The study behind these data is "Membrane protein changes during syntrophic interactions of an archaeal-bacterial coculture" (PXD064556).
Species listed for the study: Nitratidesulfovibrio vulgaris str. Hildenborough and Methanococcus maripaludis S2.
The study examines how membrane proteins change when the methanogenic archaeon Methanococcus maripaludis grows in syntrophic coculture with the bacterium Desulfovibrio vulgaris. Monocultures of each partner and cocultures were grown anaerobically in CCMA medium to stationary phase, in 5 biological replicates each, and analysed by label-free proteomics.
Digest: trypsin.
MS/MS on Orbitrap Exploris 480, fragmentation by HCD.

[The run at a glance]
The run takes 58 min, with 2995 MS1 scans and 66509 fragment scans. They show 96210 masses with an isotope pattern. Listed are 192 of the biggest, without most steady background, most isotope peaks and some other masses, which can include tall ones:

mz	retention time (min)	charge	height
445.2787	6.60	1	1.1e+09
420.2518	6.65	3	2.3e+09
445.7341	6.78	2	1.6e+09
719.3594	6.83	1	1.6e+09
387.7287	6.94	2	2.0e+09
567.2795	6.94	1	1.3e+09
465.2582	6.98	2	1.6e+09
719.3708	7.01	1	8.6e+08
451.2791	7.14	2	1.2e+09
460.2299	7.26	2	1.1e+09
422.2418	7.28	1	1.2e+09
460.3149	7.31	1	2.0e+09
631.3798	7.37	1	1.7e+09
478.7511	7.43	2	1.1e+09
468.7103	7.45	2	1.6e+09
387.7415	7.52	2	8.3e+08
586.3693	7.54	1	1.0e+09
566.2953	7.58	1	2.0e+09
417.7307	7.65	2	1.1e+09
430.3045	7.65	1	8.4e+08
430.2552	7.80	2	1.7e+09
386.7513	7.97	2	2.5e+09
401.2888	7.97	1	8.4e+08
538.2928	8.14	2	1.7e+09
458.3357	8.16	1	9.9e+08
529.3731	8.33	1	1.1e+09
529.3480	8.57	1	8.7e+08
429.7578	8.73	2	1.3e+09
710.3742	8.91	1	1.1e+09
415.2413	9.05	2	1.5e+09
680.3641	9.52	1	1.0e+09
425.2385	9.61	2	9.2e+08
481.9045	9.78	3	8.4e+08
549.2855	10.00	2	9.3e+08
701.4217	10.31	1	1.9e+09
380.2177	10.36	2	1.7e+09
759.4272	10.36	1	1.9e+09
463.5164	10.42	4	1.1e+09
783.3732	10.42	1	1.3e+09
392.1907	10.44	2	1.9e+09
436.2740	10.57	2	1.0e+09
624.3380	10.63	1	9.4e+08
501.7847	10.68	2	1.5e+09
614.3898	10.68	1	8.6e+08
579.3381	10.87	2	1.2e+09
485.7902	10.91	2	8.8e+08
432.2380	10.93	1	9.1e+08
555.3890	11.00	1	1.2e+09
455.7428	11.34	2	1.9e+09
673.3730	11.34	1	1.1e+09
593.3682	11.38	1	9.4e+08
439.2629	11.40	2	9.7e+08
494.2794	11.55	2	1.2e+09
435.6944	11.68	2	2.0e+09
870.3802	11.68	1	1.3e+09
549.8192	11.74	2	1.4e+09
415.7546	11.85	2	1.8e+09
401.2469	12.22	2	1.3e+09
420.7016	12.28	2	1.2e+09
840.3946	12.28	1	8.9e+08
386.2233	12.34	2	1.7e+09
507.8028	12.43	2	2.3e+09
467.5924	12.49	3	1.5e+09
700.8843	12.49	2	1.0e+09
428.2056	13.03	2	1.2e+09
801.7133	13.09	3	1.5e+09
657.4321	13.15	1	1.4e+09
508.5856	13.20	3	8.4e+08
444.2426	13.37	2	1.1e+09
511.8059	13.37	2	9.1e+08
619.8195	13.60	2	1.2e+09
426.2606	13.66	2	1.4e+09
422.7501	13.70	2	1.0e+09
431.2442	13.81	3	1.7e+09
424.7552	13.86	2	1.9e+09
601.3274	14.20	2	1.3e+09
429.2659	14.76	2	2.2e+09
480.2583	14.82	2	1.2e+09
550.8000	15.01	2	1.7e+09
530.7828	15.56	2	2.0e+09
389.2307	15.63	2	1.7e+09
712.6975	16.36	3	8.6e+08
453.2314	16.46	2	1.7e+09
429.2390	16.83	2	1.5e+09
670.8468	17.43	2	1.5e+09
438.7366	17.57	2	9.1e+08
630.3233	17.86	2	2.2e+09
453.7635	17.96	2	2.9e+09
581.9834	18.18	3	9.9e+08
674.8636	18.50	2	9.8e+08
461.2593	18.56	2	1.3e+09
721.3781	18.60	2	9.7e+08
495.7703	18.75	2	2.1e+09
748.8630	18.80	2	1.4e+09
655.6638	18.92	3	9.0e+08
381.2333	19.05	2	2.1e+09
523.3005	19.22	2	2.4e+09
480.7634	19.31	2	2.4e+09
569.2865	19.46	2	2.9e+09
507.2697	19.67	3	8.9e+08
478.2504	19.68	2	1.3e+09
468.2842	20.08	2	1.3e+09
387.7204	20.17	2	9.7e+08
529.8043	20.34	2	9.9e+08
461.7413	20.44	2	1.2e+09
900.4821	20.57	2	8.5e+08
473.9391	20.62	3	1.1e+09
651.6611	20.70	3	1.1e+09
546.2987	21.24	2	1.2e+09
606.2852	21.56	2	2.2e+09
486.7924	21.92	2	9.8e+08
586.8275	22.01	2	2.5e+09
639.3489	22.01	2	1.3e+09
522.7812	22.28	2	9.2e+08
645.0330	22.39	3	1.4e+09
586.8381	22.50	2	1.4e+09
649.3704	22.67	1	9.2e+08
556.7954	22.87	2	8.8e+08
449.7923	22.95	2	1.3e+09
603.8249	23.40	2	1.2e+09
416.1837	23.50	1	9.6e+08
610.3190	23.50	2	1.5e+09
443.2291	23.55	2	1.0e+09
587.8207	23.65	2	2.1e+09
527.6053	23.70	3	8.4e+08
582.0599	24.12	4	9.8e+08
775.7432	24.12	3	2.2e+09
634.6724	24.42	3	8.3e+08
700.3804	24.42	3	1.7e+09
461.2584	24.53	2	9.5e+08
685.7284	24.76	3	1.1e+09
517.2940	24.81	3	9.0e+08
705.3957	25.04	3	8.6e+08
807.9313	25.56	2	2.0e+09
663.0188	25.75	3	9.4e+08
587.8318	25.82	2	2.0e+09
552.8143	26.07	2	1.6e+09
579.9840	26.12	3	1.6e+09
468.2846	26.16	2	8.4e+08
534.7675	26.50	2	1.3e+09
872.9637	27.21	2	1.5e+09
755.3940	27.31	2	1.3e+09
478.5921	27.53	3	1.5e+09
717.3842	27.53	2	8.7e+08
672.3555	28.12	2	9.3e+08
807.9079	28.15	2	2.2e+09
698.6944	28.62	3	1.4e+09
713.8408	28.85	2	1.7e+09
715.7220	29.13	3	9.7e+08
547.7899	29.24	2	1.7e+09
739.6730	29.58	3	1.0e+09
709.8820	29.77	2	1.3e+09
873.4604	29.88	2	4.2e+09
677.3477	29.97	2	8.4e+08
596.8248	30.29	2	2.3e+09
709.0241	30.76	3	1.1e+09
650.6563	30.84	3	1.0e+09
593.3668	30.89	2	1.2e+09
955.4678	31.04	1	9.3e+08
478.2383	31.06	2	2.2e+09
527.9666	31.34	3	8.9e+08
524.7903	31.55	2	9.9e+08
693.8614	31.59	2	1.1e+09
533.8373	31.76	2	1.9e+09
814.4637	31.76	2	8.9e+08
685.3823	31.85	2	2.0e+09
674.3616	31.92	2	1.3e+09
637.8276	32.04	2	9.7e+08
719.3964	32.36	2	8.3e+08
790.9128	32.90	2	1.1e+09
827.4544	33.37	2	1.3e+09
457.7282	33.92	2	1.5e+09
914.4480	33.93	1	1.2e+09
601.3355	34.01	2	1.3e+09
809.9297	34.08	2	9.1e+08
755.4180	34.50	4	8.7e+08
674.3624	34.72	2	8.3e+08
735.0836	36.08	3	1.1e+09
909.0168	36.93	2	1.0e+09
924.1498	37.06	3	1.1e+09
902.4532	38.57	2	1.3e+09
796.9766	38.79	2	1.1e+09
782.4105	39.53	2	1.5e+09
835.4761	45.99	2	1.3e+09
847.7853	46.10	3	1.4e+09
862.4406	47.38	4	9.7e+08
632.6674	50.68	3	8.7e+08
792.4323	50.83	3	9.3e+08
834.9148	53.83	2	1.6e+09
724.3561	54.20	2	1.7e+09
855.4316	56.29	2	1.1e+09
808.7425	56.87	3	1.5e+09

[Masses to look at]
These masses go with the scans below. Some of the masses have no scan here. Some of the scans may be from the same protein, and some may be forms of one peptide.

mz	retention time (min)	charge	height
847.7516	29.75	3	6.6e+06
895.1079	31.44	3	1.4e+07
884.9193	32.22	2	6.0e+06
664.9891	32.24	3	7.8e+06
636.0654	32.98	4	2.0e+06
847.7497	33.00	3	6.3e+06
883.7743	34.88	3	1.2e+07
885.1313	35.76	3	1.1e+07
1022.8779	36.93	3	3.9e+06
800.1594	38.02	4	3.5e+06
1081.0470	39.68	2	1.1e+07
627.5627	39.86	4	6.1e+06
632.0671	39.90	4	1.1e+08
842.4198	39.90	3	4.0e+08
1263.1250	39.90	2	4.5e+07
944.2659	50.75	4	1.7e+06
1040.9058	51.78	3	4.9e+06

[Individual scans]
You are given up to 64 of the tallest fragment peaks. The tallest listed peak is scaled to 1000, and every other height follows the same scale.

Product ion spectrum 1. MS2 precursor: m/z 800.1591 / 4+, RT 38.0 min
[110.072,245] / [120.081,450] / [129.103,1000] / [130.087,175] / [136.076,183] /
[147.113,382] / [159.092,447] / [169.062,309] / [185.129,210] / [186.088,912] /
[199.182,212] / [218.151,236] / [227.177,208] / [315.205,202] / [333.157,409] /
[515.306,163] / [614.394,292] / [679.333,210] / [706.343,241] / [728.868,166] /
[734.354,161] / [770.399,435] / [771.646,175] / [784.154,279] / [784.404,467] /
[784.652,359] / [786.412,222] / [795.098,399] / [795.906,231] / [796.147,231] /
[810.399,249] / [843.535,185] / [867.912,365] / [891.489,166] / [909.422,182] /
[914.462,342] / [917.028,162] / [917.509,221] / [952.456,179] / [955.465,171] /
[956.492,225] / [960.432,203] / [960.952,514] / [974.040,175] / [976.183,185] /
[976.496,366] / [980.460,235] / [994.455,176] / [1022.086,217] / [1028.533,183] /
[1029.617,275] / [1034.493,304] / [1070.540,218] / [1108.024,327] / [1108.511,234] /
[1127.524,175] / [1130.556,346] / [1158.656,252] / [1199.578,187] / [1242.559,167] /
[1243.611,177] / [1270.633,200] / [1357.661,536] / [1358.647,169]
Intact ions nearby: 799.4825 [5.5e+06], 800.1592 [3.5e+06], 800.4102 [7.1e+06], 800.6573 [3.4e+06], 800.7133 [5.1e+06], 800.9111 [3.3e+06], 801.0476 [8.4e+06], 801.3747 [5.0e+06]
Ion assignments:
147.113 → y1+ +K
891.489 → y8+
786.412 → b8+
1028.533 → b10+ +IE
1270.633 → b12+ +LE
952.456 → b17++
129.103 → y1-H2O+
130.087 → y1-NH3+
955.465 → y17-H2O++
795.906 → precursor-NH3++++
120.081 → Imm-F
Call: DGVSVAKEIELEDKFENM(+15.99)GAQMVKEVASK (0.50); DGVSVAKEIELEDKFENMGAQM(+15.99)VKEVASK (0.10); anything else (0.40)
Probable co-eluting peptide: GQFFWDYVSAENSVGFHNPAK [z=3] - b2+ 186.088, y2+ 218.151, b3+ 333.157, y9+ 956.492, y10+ 1070.540, y11+ 1199.578

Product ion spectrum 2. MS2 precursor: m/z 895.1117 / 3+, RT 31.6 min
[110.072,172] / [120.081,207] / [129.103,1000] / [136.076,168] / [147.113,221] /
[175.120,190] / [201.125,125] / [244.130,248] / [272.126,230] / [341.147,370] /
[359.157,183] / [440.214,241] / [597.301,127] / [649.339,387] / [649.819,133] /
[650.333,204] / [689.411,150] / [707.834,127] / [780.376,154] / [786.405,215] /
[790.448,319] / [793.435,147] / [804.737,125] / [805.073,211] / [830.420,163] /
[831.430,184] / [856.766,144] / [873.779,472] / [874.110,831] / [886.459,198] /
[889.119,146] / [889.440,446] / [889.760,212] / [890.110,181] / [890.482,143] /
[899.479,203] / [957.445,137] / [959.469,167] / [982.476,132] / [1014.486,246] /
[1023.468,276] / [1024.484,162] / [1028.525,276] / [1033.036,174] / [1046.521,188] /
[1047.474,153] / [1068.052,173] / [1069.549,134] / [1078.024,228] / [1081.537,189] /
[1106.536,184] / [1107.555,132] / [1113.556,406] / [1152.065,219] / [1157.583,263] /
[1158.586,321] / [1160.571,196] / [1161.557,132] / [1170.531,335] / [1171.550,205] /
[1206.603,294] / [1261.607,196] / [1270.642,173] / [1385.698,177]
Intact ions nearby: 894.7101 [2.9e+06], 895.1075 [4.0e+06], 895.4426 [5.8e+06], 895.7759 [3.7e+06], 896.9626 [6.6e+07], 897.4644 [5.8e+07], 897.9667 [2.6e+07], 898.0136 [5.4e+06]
Ion assignments:
147.113 → y1+ +K
649.339 → y6+
780.376 → y7+ +M
1023.468 → y9+ +EN
1170.531 → y10+ +F
649.819 → y11++ +K
1078.024 → y18++
1113.556 → y19++ +A
1206.603 → y21++ +SV
804.737 → y21+++
856.766 → y23+++ +GV
272.126 → b3+ +DGV
359.157 → b4+ +S
786.405 → b8+
899.479 → b9+ +I
1028.525 → b10+ +E
1270.642 → b12+ +LE
1385.698 → b13+ +D
129.103 → y1-H2O+
830.420 → y8-CH4SO+
959.469 → y9-CH4SO+
1106.536 → y10-CH4SO+
341.147 → b4-H2O+
440.214 → b5-H2O+
244.130 → a3+
873.779 → precursor-CH4SO+++
889.440 → precursor-NH3+++
120.081 → Imm-F
805.073 → y21+++ M+1
874.110 → precursor-CH4SO+++ M+1
Call: DGVSVAKEIELEDKFENMGAQM(+15.99)VK (0.98)

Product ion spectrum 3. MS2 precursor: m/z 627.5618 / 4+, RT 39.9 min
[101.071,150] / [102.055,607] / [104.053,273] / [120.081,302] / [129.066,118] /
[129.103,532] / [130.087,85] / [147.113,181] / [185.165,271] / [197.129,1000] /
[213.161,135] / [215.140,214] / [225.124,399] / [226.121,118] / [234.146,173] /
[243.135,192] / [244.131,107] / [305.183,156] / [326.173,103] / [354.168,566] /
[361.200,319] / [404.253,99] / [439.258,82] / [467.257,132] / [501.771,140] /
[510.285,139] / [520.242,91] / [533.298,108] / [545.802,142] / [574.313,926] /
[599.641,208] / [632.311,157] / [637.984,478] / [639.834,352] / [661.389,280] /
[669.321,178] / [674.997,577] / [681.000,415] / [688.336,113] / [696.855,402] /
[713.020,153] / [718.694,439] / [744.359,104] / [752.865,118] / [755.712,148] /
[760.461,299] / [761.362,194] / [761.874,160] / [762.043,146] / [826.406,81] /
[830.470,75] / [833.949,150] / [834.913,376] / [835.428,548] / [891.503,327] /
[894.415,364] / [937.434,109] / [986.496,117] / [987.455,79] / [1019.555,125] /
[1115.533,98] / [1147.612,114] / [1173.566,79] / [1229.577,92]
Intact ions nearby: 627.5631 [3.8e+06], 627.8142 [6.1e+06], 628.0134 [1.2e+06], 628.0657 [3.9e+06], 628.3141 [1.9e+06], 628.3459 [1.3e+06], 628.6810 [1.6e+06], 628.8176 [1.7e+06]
Ion assignments:
147.113 → y1+ +K
234.146 → y2+ +S
305.183 → y3+ +A
404.253 → y4+ +V
533.298 → y5+ +E
661.389 → y6+ +K
760.461 → y7+ +V
891.503 → y8+ +M
1019.555 → y9+ +Q
510.285 → y9++
545.802 → y10++ +A
1147.612 → y11+ +G
574.313 → y11++
639.834 → y12++ +M
696.855 → y13++ +N
834.913 → y15++ +FE
599.641 → y16+++ +K
674.997 → y18+++ +ED(-18.01)
755.712 → y20+++ +EL
243.135 → b2+ +EI
986.496 → b8+
1115.533 → b9+ +E
1229.577 → b10+ +N
129.103 → y1-H2O+
130.087 → y1-NH3+
501.771 → y9-NH3++
688.336 → y13-NH3++
752.865 → y14-NH3++
826.406 → y15-NH3++
225.124 → b2-H2O+
354.168 → b3-H2O+
467.257 → b4-H2O+
102.055 → a1+
215.140 → a2+
129.066 → GA internal
226.121 → D(-18.01)K internal
101.071 → Imm-Q
104.053 → Imm-M
120.081 → Imm-F
Call: EIELED(-18.01)KFENMGAQMVKEVASK (0.45); EIELE(-18.01)DKFENMGAQMVKEVASK (0.30); EIE(-18.01)LEDKFENMGAQMVKEVASK (0.10); anything else (0.15)

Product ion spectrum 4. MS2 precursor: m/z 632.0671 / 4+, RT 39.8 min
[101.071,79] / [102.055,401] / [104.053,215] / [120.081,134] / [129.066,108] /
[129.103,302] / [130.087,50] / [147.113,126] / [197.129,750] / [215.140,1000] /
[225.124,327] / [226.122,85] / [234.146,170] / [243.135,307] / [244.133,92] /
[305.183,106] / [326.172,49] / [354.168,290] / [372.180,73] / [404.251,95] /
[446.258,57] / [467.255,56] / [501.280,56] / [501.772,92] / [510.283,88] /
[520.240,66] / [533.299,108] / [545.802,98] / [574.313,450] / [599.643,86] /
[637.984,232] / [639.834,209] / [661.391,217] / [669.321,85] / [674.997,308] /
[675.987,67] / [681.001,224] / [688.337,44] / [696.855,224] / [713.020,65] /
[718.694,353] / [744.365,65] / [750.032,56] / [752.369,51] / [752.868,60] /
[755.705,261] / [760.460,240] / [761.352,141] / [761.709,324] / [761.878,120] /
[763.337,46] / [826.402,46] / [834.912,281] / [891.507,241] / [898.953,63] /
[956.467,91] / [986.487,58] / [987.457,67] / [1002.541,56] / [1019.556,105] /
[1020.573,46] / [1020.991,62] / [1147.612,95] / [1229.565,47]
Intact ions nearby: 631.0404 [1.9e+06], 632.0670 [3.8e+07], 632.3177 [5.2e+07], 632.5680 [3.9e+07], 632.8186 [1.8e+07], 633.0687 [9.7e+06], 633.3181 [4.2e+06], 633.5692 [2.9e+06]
Ion assignments:
147.113 → y1+ +K
234.146 → y2+ +S
305.183 → y3+ +A
404.251 → y4+ +V
533.299 → y5+ +E
661.391 → y6+ +K
760.460 → y7+ +V
891.507 → y8+ +M
446.258 → y8++
1019.556 → y9+ +Q
510.283 → y9++
545.802 → y10++ +A
1147.612 → y11+ +G
574.313 → y11++
639.834 → y12++ +M
696.855 → y13++ +N
834.912 → y15++ +FE
898.953 → y16++ +K
599.643 → y16+++
956.467 → y17++ +D
637.984 → y17+++
1020.991 → y18++ +E
681.001 → y18+++
718.694 → y19+++ +L
761.709 → y20+++ +E
243.135 → b2+ +EI
372.180 → b3+ +E
129.103 → y1-H2O+
130.087 → y1-NH3+
1002.541 → y9-NH3+
501.280 → y9-H2O++
501.772 → y9-NH3++
688.337 → y13-NH3++
752.369 → y14-H2O++
752.868 → y14-NH3++
826.402 → y15-NH3++
225.124 → b2-H2O+
354.168 → b3-H2O+
467.255 → b4-H2O+
986.487 → b8-H2O+
1229.565 → b10-H2O+
102.055 → a1+
215.140 → a2+
129.066 → GA internal
520.240 → EDKF internal
101.071 → Imm-Q
104.053 → Imm-M
120.081 → Imm-F
Call: EIELEDKFENMGAQMVKEVASK (0.99)

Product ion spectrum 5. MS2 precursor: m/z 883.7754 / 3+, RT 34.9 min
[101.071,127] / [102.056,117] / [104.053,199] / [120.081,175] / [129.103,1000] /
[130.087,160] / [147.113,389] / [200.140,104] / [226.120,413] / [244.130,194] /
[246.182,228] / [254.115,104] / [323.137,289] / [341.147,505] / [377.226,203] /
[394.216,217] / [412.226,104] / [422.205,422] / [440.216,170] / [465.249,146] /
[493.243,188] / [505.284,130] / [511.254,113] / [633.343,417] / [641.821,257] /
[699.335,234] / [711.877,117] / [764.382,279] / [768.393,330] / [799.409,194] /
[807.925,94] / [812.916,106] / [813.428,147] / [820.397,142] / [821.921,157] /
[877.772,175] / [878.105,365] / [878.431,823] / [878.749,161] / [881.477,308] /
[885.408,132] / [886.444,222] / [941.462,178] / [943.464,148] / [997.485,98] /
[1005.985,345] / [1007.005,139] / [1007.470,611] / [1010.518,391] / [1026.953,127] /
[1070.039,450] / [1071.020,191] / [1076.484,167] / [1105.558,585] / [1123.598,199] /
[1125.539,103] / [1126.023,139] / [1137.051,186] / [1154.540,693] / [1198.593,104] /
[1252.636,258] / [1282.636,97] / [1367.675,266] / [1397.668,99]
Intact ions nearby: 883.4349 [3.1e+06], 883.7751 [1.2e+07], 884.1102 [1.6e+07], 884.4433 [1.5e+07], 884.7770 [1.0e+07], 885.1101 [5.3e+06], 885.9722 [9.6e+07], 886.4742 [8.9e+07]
Ion assignments:
147.113 → y1+ +K
246.182 → y2+ +V
377.226 → y3+ +M
505.284 → y4+ +Q
633.343 → y6+ +GA
764.382 → y7+ +M
878.431 → y8+ +N
1007.470 → y9+ +E
1154.540 → y10+ +F
1282.636 → y11+ +K
641.821 → y11++
1397.668 → y12+ +D
699.335 → y12++
820.397 → y14++ +LE
941.462 → y16++ +IE
1005.985 → y17++ +E
1070.039 → y18++ +K
1105.558 → y19++ +A
1198.593 → y21++ +SV
799.409 → y21+++
254.115 → b3+ +D(-18.01)GV
341.147 → b4+ +S
440.216 → b5+ +V
511.254 → b6+ +A
768.393 → b8+ +KE
881.477 → b9+ +I
1010.518 → b10+ +E
1123.598 → b11+ +L
1252.636 → b12+ +E
1367.675 → b13+ +D
821.921 → b15++ +KF
886.444 → b16++ +E
943.464 → b17++ +N
1137.051 → b21++
129.103 → y1-H2O+
130.087 → y1-NH3+
323.137 → b4-H2O+
422.205 → b5-H2O+
493.243 → b6-H2O+
812.916 → b15-H2O++
226.120 → a3+
877.772 → precursor-H2O+++
878.105 → precursor-NH3+++
200.140 → AK internal
244.130 → DK internal
101.071 → Imm-Q
102.056 → Imm-E
104.053 → Imm-M
120.081 → Imm-F
Call: D(-18.01)GVSVAKEIELEDKFENMGAQMVK (0.80); DGVS(-18.01)VAKEIELEDKFENMGAQMVK (0.05); anything else (0.15)

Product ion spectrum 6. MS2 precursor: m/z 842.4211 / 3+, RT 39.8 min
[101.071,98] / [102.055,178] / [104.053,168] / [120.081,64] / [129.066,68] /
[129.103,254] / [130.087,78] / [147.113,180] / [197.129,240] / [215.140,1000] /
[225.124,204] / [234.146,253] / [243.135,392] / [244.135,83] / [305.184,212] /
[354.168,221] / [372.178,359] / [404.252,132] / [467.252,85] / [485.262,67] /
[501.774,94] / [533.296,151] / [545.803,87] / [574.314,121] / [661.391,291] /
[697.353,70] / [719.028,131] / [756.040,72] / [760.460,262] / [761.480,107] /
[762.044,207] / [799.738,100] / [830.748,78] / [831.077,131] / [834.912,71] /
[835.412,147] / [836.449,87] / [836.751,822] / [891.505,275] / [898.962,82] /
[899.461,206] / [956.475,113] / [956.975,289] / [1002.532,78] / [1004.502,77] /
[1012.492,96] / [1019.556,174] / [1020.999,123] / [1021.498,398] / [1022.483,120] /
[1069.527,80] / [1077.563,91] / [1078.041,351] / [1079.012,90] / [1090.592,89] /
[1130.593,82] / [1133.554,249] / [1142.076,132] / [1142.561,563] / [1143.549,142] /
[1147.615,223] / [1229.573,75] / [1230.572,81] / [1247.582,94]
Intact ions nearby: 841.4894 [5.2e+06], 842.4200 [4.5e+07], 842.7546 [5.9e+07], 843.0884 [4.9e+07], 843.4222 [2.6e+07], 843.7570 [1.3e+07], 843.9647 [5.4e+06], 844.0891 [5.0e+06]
The same neutral mass as scan 4, at another charge and at about the same time. Shared peaks include scan 4's y9+, y10++, y11+, y11++, y15++, y16++, y17++ and y18++.
Ion assignments:
147.113 → y1+ +K
234.146 → y2+ +S
305.184 → y3+ +A
404.252 → y4+ +V
533.296 → y5+ +E
661.391 → y6+ +K
760.460 → y7+ +V
891.505 → y8+ +M
1019.556 → y9+ +Q
1090.592 → y10+ +A
545.803 → y10++
1147.615 → y11+ +G
574.314 → y11++
834.912 → y15++
898.962 → y16++ +K
956.475 → y17++ +D
1020.999 → y18++ +E
243.135 → b2+ +EI
372.178 → b3+ +E
485.262 → b4+ +L
1004.502 → b8+
1247.582 → b10+ +EN
129.103 → y1-H2O+
130.087 → y1-NH3+
1002.532 → y9-NH3+
501.774 → y9-NH3++
1130.593 → y11-NH3+
1012.492 → y18-NH3++
225.124 → b2-H2O+
354.168 → b3-H2O+
467.252 → b4-H2O+
1229.573 → b10-H2O+
102.055 → a1+
215.140 → a2+
836.751 → precursor-NH3+++
129.066 → GA internal
101.071 → Imm-Q
104.053 → Imm-M
120.081 → Imm-F
1230.572 → b10-H2O+ M+1
Call: EIELEDKFENMGAQMVKEVASK (0.99)

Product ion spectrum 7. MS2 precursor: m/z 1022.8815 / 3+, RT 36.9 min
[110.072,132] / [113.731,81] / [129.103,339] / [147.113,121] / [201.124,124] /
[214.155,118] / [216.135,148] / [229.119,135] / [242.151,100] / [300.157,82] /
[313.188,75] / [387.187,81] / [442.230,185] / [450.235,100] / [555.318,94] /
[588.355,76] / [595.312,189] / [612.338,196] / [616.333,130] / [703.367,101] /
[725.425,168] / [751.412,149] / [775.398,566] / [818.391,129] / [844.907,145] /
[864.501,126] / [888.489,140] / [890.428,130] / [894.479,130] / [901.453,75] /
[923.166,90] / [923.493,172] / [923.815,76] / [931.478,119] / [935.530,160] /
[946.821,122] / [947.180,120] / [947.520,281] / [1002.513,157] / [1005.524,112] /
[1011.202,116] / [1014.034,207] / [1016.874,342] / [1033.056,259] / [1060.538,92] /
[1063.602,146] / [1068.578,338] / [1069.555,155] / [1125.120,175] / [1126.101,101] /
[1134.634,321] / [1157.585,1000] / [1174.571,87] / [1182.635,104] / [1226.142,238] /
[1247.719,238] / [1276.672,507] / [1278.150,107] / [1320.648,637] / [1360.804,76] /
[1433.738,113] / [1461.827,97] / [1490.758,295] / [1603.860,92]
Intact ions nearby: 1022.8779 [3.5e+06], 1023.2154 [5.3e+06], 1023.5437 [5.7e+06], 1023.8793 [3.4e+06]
Ion assignments:
147.113 → y1+ +K
588.355 → y5+
751.412 → y6+ +Y
864.501 → y7+ +I
935.530 → y8+ +A
1063.602 → y9+ +Q
1134.634 → y10+ +A
1247.719 → y11+ +L
1360.804 → y12+ +I
1461.827 → y13+ +T
1033.056 → y20++
1068.578 → y21++ +A
1125.120 → y22++ +I
1182.635 → y23++ +D
1226.142 → y24++ +S
1276.672 → y25++ +T
923.166 → y27+++ +SK
229.119 → b2+ +EV
300.157 → b3+ +A
387.187 → b4+ +S
616.333 → b6+ +KT
703.367 → b7+ +S
818.391 → b8+ +D
931.478 → b9+ +I
1002.513 → b10+ +A
1174.571 → b12+ +GD
129.103 → y1-H2O+
844.907 → b18-H2O++
901.453 → b19-H2O++
201.124 → a2+
1016.874 → precursor-H2O+++
216.135 → SK internal
923.493 → y27+++ M+1
Call: EVASKTSDIAGDGTTTATILAQAIYREGVK (0.99)
Probable co-eluting peptide: QIAELGIYPAVDPLDSTSR [z=2] - b2+ 242.151, b3+ 313.188, b4+ 442.230, y4+ 450.235, b5+ 555.318, b6+ 612.338, b7+ 725.425, y7+ 775.398, b8+ 888.489, y8+ 890.428, y10+ 1060.538, y11+ 1157.585, y12+ 1320.648, y13+ 1433.738, y14+ 1490.758

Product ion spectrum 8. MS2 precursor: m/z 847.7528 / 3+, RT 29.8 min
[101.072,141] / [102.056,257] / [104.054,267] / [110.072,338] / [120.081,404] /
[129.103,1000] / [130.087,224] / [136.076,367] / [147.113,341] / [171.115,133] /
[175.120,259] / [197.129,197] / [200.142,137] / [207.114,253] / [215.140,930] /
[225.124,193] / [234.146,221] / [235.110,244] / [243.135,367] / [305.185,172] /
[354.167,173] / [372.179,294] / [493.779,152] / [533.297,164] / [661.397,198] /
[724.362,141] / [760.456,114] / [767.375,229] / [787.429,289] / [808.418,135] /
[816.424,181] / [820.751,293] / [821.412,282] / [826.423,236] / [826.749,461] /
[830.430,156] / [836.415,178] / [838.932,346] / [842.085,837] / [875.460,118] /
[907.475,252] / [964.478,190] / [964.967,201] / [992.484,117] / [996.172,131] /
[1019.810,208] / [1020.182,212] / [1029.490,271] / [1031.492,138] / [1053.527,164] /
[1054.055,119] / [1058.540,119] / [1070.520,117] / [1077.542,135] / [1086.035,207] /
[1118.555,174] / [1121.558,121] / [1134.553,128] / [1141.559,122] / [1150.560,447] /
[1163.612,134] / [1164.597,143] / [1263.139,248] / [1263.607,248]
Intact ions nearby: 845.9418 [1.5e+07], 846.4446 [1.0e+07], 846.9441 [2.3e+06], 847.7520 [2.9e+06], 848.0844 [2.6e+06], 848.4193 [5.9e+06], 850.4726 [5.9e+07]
Relative to scan 6, this peptide measures about 16.00 Da heavier. Shared peaks include scan 6's b2+, b3+, y1+, y2+, y3+, y5+, y6+ and y7+. Shifted by that mass, divided by the ion's charge: scan 6's y11+ to 1163.612, y17++ to 964.478.
Ion assignments:
147.113 → y1+ +K
234.146 → y2+ +S
305.185 → y3+ +A
533.297 → y5+ +EV
661.397 → y6+ +K
760.456 → y7+ +V
1163.612 → y11+
964.478 → y17++
243.135 → b2+ +EI
372.179 → b3+ +E
129.103 → y1-H2O+
130.087 → y1-NH3+
1141.559 → y20-NH3++
225.124 → b2-H2O+
354.167 → b3-H2O+
102.056 → a1+
215.140 → a2+
826.423 → precursor-CH4SO+++
842.085 → precursor-NH3+++
101.072 → Imm-Q
104.054 → Imm-M
120.081 → Imm-F
Call: EIELEDKFENMGAQM(+15.99)VKEVASK (0.95)

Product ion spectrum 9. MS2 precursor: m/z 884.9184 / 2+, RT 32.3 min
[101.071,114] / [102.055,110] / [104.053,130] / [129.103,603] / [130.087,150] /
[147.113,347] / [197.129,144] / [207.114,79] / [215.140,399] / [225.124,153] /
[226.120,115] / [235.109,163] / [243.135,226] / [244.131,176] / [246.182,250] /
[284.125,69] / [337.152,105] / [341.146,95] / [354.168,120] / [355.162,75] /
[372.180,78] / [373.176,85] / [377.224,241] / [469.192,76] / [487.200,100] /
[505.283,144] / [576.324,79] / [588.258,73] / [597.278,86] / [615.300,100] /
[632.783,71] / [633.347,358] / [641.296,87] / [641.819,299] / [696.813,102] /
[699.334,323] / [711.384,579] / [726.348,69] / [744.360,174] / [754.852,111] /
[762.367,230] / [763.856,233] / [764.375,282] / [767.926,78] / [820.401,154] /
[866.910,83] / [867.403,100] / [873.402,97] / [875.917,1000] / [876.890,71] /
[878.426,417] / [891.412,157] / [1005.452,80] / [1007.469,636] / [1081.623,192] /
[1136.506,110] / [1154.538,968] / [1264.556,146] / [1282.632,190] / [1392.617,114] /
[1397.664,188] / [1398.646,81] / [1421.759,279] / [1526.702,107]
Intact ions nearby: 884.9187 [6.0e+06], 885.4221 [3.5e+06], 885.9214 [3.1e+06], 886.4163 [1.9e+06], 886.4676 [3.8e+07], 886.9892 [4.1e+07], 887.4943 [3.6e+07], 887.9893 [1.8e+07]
Against scan 4, the neutral mass is about 756.42 Da lighter. Shared peaks include that scan's b2+, b3+ and y1+.
Ion assignments:
147.113 → y1+ +K
246.182 → y2+ +V
377.224 → y3+ +M
505.283 → y4+ +Q
576.324 → y5+ +A
633.347 → y6+ +G
764.375 → y7+ +M
878.426 → y8+ +N
1007.469 → y9+ +E
1154.538 → y10+ +F
1282.632 → y11+ +K
641.819 → y11++
1397.664 → y12+ +D
699.334 → y12++
1526.702 → y13+ +E
763.856 → y13++
820.401 → y14++ +L
243.135 → b2+ +EL
372.180 → b3+ +E
487.200 → b4+ +D
615.300 → b5+ +K
762.367 → b6+ +F
891.412 → b7+ +E
1005.452 → b8+ +N
1136.506 → b9+ +M
1264.556 → b11+ +GA
632.783 → b11++
1392.617 → b12+ +Q
696.813 → b12++
129.103 → y1-H2O+
130.087 → y1-NH3+
754.852 → y13-H2O++
225.124 → b2-H2O+
354.168 → b3-H2O+
469.192 → b4-H2O+
744.360 → b6-H2O+
873.402 → b7-H2O+
588.258 → b10-H2O++
102.055 → a1+
215.140 → a2+
875.917 → precursor-H2O++
244.131 → DK internal
355.162 → EDK-H2O internal
373.176 → EDK internal
101.071 → Imm-Q
104.053 → Imm-M
Call: ELEDKFENMGAQMVK (0.99)

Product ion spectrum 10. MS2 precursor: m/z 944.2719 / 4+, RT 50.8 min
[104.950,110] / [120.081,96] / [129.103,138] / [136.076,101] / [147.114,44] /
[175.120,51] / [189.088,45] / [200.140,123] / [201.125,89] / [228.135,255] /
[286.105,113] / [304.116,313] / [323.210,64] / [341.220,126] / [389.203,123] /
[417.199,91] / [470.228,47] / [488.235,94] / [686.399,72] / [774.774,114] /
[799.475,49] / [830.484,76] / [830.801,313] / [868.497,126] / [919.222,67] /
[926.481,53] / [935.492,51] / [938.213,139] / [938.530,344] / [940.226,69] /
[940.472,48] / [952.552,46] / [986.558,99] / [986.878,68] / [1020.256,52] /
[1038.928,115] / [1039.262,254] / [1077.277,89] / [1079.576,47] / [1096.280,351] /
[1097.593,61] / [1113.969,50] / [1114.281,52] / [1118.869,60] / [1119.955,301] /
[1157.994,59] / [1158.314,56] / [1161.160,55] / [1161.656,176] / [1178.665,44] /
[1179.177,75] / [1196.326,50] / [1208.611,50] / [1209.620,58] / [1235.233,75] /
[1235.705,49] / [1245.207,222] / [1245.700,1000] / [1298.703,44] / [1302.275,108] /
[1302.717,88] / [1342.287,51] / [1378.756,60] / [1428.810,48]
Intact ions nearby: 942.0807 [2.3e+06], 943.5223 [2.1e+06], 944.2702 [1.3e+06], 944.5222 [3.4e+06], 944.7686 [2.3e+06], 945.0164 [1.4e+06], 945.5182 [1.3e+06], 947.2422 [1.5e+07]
Ion assignments:
147.114 → y1+ +K
1178.665 → y22++
1235.233 → y23++ +L
1342.287 → y25++ +TI
952.552 → y27+++ +TA
1038.928 → y30+++ +GTT
1077.277 → y31+++ +D
1096.280 → y32+++ +G
1119.955 → y33+++ +A
189.088 → b2+ +TS
304.116 → b3+ +D
417.199 → b4+ +I
488.235 → b5+ +A
129.103 → y1-H2O+
286.105 → b3-H2O+
470.228 → b5-H2O+
389.203 → a4+
136.076 → Imm-Y
1039.262 → y30+++ M+1
Call: TSDIAGDGTTTATILAQAIYREGVKLVAAGRNPMAIK (0.90)

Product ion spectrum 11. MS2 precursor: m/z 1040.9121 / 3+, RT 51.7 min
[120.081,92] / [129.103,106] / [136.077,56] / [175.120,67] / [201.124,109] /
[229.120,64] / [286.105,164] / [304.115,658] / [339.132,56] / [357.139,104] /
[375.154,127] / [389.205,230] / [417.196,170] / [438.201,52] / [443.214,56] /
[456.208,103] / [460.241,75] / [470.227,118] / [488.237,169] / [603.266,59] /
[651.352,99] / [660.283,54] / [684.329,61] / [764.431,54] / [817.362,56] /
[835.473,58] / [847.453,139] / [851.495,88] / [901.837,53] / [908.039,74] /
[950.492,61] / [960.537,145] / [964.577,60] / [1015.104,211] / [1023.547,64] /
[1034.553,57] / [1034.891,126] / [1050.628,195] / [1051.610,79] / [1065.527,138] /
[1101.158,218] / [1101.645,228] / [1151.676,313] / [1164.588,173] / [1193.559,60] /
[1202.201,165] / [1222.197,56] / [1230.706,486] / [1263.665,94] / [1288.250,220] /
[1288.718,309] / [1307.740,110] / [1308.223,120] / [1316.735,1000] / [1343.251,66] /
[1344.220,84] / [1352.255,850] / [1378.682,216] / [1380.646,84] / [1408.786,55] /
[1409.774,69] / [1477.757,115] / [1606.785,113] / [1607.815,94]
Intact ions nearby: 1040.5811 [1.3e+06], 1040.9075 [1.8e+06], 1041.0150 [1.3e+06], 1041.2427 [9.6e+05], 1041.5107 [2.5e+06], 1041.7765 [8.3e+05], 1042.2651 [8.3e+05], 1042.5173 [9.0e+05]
Ion assignments:
175.120 → y1+ +R
851.495 → y16++
908.039 → y17++ +L
964.577 → y18++ +I
1015.104 → y19++ +T
1050.628 → y20++ +A
1101.158 → y21++ +T
1151.676 → y22++ +T
1202.201 → y23++ +T
1230.706 → y24++ +G
1316.735 → y26++ +GD
1352.255 → y27++ +A
1408.786 → y28++ +I
304.115 → b3+ +TSD
417.196 → b4+ +I
488.237 → b5+ +A
660.283 → b7+ +GD
1222.197 → y24-NH3++
1307.740 → y26-H2O++
1308.223 → y26-NH3++
1343.251 → y27-H2O++
286.105 → b3-H2O+
470.227 → b5-H2O+
389.205 → a4+
460.241 → a5+
1034.553 → precursor-H2O+++
1034.891 → precursor-NH3+++
201.124 → DI-CO internal
229.120 → DI internal
375.154 → DGTT internal
136.077 → Imm-Y
Call: TSDIAGDGTTTATILAQAIYREGVKLVAAGR via the M+1 peak (0.90)

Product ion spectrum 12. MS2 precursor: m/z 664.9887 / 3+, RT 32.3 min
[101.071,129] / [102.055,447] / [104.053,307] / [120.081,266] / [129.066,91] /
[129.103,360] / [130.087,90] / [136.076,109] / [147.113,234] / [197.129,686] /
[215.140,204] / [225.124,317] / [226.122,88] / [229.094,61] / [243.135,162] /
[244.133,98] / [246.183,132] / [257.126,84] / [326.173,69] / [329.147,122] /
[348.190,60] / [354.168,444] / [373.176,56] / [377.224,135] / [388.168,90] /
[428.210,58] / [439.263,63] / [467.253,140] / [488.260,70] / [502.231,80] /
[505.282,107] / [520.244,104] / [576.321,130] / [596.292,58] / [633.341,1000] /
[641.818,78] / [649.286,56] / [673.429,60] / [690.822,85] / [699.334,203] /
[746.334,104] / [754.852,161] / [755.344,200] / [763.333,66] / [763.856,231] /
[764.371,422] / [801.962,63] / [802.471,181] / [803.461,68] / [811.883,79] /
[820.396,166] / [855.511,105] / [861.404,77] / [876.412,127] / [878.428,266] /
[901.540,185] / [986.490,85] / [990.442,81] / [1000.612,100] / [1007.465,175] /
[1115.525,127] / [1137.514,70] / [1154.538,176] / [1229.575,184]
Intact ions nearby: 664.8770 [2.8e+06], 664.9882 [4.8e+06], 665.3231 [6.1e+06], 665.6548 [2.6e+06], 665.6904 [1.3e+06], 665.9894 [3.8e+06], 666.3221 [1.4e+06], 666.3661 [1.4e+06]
Relative to scan 9, this peptide measures about 224.12 Da heavier. The two peak together, so the shorter may have broken off the longer in the ion source. Shared peaks include that scan's y7+, y8+, y9+, y10+, y11++, y12++, y13++ and y14++. Moved by the same mass: that scan's b3+ to 596.292 (b5+ here), b6+ to 986.490 (b8+ here), b7+ to 1115.525 (b9+ here), b8+ to 1229.575 (b10+ here).
Ion assignments:
147.113 → y1+ +K
246.183 → y2+ +V
377.224 → y3+ +M
505.282 → y4+ +Q
576.321 → y5+ +A
633.341 → y6+ +G
764.371 → y7+ +M
878.428 → y8+ +N
1007.465 → y9+ +E
1154.538 → y10+ +F
641.818 → y11++ +K
699.334 → y12++ +D
763.856 → y13++ +E
820.396 → y14++ +L
243.135 → b2+ +EI
354.168 → b3+ +E(-18.01)
467.253 → b4+ +L
596.292 → b5+ +E
986.490 → b8+ +DKF
1115.525 → b9+ +E
1229.575 → b10+ +N
129.103 → y1-H2O+
130.087 → y1-NH3+
488.260 → y4-NH3+
861.404 → y8-NH3+
990.442 → y9-NH3+
1137.514 → y10-NH3+
690.822 → y12-NH3++
754.852 → y13-H2O++
755.344 → y13-NH3++
811.883 → y14-NH3++
225.124 → b2-H2O+
102.055 → a1+
215.140 → a2+
326.173 → a3+
129.066 → GA internal
244.133 → DK internal
257.126 → GAQ internal
373.176 → EDK internal
388.168 → MGAQ internal
520.244 → EDKF internal
101.071 → Imm-Q
104.053 → Imm-M
120.081 → Imm-F
Call: EIE(-18.01)LEDKFENMGAQMVK (0.75); EIELE(-18.01)DKFENMGAQMVK (0.10); anything else (0.15)

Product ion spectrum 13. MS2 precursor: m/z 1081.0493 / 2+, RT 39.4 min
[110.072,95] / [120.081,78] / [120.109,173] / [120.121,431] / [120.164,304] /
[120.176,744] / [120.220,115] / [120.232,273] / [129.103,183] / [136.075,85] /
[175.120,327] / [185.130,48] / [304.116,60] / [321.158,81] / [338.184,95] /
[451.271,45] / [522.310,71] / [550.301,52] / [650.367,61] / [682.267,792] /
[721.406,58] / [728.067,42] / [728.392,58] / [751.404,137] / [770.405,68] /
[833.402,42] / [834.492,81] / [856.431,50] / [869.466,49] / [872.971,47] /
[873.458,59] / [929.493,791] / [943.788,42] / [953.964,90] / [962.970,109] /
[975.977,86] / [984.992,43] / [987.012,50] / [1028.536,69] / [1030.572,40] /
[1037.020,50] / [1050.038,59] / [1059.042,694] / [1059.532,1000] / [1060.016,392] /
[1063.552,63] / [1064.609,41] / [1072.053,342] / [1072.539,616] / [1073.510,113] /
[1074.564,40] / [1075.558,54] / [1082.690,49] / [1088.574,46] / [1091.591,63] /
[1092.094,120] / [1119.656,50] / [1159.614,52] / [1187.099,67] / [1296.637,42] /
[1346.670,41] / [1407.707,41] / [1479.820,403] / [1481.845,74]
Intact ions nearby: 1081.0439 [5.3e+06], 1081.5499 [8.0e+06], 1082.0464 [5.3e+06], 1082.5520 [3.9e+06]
Ion assignments:
175.120 → y1+ +R
338.184 → y2+ +Y
451.271 → y3+ +I
522.310 → y4+ +A
650.367 → y5+ +Q
721.406 → y6+ +A
834.492 → y7+ +L
1119.656 → y10+ +ATI
1479.820 → y14+
929.493 → y18++
987.012 → y19++ +D
304.116 → b3+ +TSD
682.267 → b7+
321.158 → y2-NH3+
1072.053 → precursor-H2O++
1072.539 → precursor-NH3++
136.075 → Imm-Y
Call: TSDIAGDGTTTATILAQAIYR and a sodium ion in place of a proton (+21.982 Da), position not fixed by the fragments (0.90)

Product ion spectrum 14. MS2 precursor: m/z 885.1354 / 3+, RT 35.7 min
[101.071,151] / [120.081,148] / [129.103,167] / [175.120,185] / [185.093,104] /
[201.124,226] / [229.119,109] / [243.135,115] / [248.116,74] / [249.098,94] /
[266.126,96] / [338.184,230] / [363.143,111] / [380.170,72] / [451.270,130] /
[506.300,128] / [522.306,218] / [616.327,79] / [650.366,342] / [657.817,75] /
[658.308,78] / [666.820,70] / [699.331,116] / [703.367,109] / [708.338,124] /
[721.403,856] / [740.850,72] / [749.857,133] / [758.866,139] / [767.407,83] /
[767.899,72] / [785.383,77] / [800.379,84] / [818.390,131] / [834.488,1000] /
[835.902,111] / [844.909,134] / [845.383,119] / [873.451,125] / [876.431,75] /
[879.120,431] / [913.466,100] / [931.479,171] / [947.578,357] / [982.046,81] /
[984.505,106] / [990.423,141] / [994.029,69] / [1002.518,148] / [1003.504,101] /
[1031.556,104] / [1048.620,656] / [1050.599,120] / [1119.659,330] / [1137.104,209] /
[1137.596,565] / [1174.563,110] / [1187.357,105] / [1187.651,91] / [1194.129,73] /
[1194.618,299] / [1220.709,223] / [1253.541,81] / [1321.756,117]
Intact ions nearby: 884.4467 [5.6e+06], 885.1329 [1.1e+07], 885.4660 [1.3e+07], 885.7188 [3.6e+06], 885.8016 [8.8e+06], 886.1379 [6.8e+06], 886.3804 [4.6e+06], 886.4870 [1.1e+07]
Relative to scan 7, this peptide measures about 413.24 Da lighter. Recurring here: scan 7's b2+, b7+, b8+, b9+, b10+ and b12+. Moved by the same mass: scan 7's y5+ to 175.120 (y1+ here), y7+ to 451.270 (y3+ here), y9+ to 650.366 (y5+ here), y10+ to 721.403 (y6+ here), y11+ to 834.488 (y7+ here).
Ion assignments:
175.120 → y1+ +R
338.184 → y2+ +Y
451.270 → y3+ +I
522.306 → y4+ +A
650.366 → y5+ +Q
721.403 → y6+ +A
834.488 → y7+ +L
947.578 → y8+ +I
1048.620 → y9+ +T
1119.659 → y10+ +A
1220.709 → y11+ +T
1321.756 → y12+ +T
229.119 → b2+ +EV
703.367 → b7+
818.390 → b8+ +D
931.479 → b9+ +I
1002.518 → b10+ +A
1174.563 → b12+ +GD
666.820 → b14++ +GT
800.379 → b8-H2O+
913.466 → b9-H2O+
984.505 → b10-H2O+
657.817 → b14-H2O++
658.308 → b14-NH3++
708.338 → b15-H2O++
758.866 → b16-H2O++
844.909 → b18-H2O++
201.124 → a2+
101.071 → Imm-Q
Call: EVASKTSDIAGDGTTTATILAQAIYR (0.99)

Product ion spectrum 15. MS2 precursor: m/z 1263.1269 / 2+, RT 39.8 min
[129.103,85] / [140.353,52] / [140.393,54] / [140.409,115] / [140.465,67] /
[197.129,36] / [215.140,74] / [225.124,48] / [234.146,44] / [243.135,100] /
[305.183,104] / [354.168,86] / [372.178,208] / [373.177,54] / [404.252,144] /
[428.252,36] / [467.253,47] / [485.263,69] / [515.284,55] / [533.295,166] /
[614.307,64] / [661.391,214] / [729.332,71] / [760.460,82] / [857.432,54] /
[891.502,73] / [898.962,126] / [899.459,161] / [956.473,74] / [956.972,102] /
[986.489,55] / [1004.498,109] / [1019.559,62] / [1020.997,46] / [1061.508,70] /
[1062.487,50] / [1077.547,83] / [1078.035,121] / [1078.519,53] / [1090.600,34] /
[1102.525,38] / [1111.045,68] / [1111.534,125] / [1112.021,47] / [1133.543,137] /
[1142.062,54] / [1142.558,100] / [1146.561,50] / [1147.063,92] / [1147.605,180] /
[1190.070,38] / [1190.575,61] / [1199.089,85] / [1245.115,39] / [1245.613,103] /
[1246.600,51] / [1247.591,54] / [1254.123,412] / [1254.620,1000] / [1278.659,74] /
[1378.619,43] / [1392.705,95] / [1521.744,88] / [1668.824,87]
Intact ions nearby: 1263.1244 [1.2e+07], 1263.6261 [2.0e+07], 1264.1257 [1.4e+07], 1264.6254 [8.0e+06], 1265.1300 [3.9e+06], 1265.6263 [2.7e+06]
The same neutral mass as scan 4, at another charge and at about the same time. Recurring here: that scan's y5+, y6+, y7+, y8+, y9+, y16++, y17++ and y18++.
Ion assignments:
234.146 → y2+ +SK
305.183 → y3+ +A
404.252 → y4+ +V
533.295 → y5+ +E
661.391 → y6+ +K
760.460 → y7+ +V
891.502 → y8+ +M
1019.559 → y9+ +Q
1090.600 → y10+ +A
1278.659 → y12+ +MG
1392.705 → y13+ +N
1521.744 → y14+ +E
1668.824 → y15+ +F
898.962 → y16++ +K
956.473 → y17++ +D
1020.997 → y18++ +E
1077.547 → y19++ +L
1142.062 → y20++ +E
243.135 → b2+ +EI
372.178 → b3+ +E
485.263 → b4+ +L
614.307 → b5+ +E
729.332 → b6+ +D
857.432 → b7+ +K
1004.498 → b8+ +F
1133.543 → b9+ +E
1247.591 → b10+ +N
1378.619 → b11+ +M
1061.508 → b18++
1111.045 → b19++ +V
1146.561 → b20++ +A
1190.070 → b21++ +S
129.103 → y1-H2O+
515.284 → y5-H2O+
225.124 → b2-H2O+
354.168 → b3-H2O+
467.253 → b4-H2O+
986.489 → b8-H2O+
1102.525 → b19-NH3++
215.140 → a2+
1254.123 → precursor-H2O++
1254.620 → precursor-NH3++
428.252 → KEVA internal
899.459 → y16++ M+1
956.972 → y17++ M+1
1142.558 → y20++ M+1
1147.063 → b20++ M+1
1190.575 → b21++ M+1
Call: EIELEDKFENMGAQMVKEVASK (0.99)

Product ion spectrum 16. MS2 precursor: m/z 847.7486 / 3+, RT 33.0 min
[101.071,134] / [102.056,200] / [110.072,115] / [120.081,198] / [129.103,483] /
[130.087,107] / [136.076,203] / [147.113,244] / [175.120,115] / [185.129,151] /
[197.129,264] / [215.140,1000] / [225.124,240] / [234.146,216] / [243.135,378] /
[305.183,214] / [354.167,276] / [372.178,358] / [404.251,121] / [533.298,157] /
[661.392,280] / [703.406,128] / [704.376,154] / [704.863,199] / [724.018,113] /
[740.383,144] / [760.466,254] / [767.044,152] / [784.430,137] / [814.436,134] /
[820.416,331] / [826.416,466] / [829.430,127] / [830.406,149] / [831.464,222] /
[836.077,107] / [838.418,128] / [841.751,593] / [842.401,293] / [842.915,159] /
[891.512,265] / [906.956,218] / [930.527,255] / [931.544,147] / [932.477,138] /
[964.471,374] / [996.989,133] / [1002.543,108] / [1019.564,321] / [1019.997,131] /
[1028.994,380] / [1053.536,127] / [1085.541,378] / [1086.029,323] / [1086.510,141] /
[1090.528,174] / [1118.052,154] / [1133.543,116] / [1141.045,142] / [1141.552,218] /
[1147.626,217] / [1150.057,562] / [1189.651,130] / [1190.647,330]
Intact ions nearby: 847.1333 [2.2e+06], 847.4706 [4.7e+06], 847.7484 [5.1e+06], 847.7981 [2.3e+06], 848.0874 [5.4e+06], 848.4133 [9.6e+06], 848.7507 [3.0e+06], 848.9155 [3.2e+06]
The same precursor as scan 8, but 3 min later. A modification may sit on another residue here, which would move the fragments between the two sites. Recurring here: scan 8's b3+, y1+, y2+, y3+, y5+, y6+, y7+ and y17++.
Ion assignments:
147.113 → y1+ +K
234.146 → y2+ +S
305.183 → y3+ +A
404.251 → y4+ +V
533.298 → y5+ +E
661.392 → y6+ +K
760.466 → y7+ +V
891.512 → y8+ +M
1019.564 → y9+ +Q
1147.626 → y11+ +GA
704.863 → y13++ +NM(+15.99)
842.915 → y15++ +FE
906.956 → y16++ +K
964.471 → y17++ +D
1028.994 → y18++ +E
1085.541 → y19++ +L
1150.057 → y20++ +E
767.044 → y20+++
243.135 → b2+ +EI
372.178 → b3+ +E
1133.543 → b9+
129.103 → y1-H2O+
130.087 → y1-NH3+
1002.543 → y9-NH3+
932.477 → y17-CH4SO++
996.989 → y18-CH4SO++
1019.997 → y18-H2O++
1053.536 → y19-CH4SO++
1118.052 → y20-CH4SO++
1141.045 → y20-H2O++
1141.552 → y20-NH3++
225.124 → b2-H2O+
354.167 → b3-H2O+
102.056 → a1+
215.140 → a2+
826.416 → precursor-CH4SO+++
841.751 → precursor-H2O+++
101.071 → Imm-Q
120.081 → Imm-F
Call: EIELEDKFENM(+15.99)GAQMVKEVASK (0.99)

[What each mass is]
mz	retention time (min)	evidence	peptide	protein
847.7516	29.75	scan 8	EIELEDKFENMGAQM(+15.99)VKEVASK	groEL
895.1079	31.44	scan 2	DGVSVAKEIELEDKFENMGAQM(+15.99)VK	groEL
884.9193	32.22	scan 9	ELEDKFENMGAQMVK	groEL
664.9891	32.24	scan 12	EIE(-18.01)LEDKFENMGAQMVK (site uncertain)	groEL
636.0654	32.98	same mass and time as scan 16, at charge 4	EIELEDKFENM(+15.99)GAQMVKEVASK	groEL
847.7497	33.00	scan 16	EIELEDKFENM(+15.99)GAQMVKEVASK	groEL
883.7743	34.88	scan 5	D(-18.01)GVSVAKEIELEDKFENMGAQMVK (site uncertain)	groEL
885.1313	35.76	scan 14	EVASKTSDIAGDGTTTATILAQAIYR	groEL
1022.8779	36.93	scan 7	EVASKTSDIAGDGTTTATILAQAIYREGVK	groEL
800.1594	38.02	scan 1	DGVSVAKEIELEDKFENM(+15.99)GAQMVKEVASK (uncertain)	groEL, if the peptide is right
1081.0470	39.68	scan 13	TSDIAGDGTTTATILAQAIYR and a sodium ion in place of a proton (+21.982 Da), position not fixed by the fragments	groEL
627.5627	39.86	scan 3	EIELED(-18.01)KFENMGAQMVKEVASK (site uncertain)	groEL
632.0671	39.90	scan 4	EIELEDKFENMGAQMVKEVASK	groEL
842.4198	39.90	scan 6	EIELEDKFENMGAQMVKEVASK	groEL
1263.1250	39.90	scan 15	EIELEDKFENMGAQMVKEVASK	groEL
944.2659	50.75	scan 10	TSDIAGDGTTTATILAQAIYREGVKLVAAGRNPMAIK	groEL
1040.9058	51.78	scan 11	TSDIAGDGTTTATILAQAIYREGVKLVAAGR via the M+1 peak	groEL

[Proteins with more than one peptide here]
- Scans 2, 3, 4, 5, 6, 7, 8, 9, 10, 11, 12, 13, 14, 15 and 16: 9 peptides of Chaperonin GroEL (groEL, Q72AL6, Nitratidesulfovibrio vulgaris). These scans cover residues 52-117 of its 547 residues. Scan 1 may belong here too.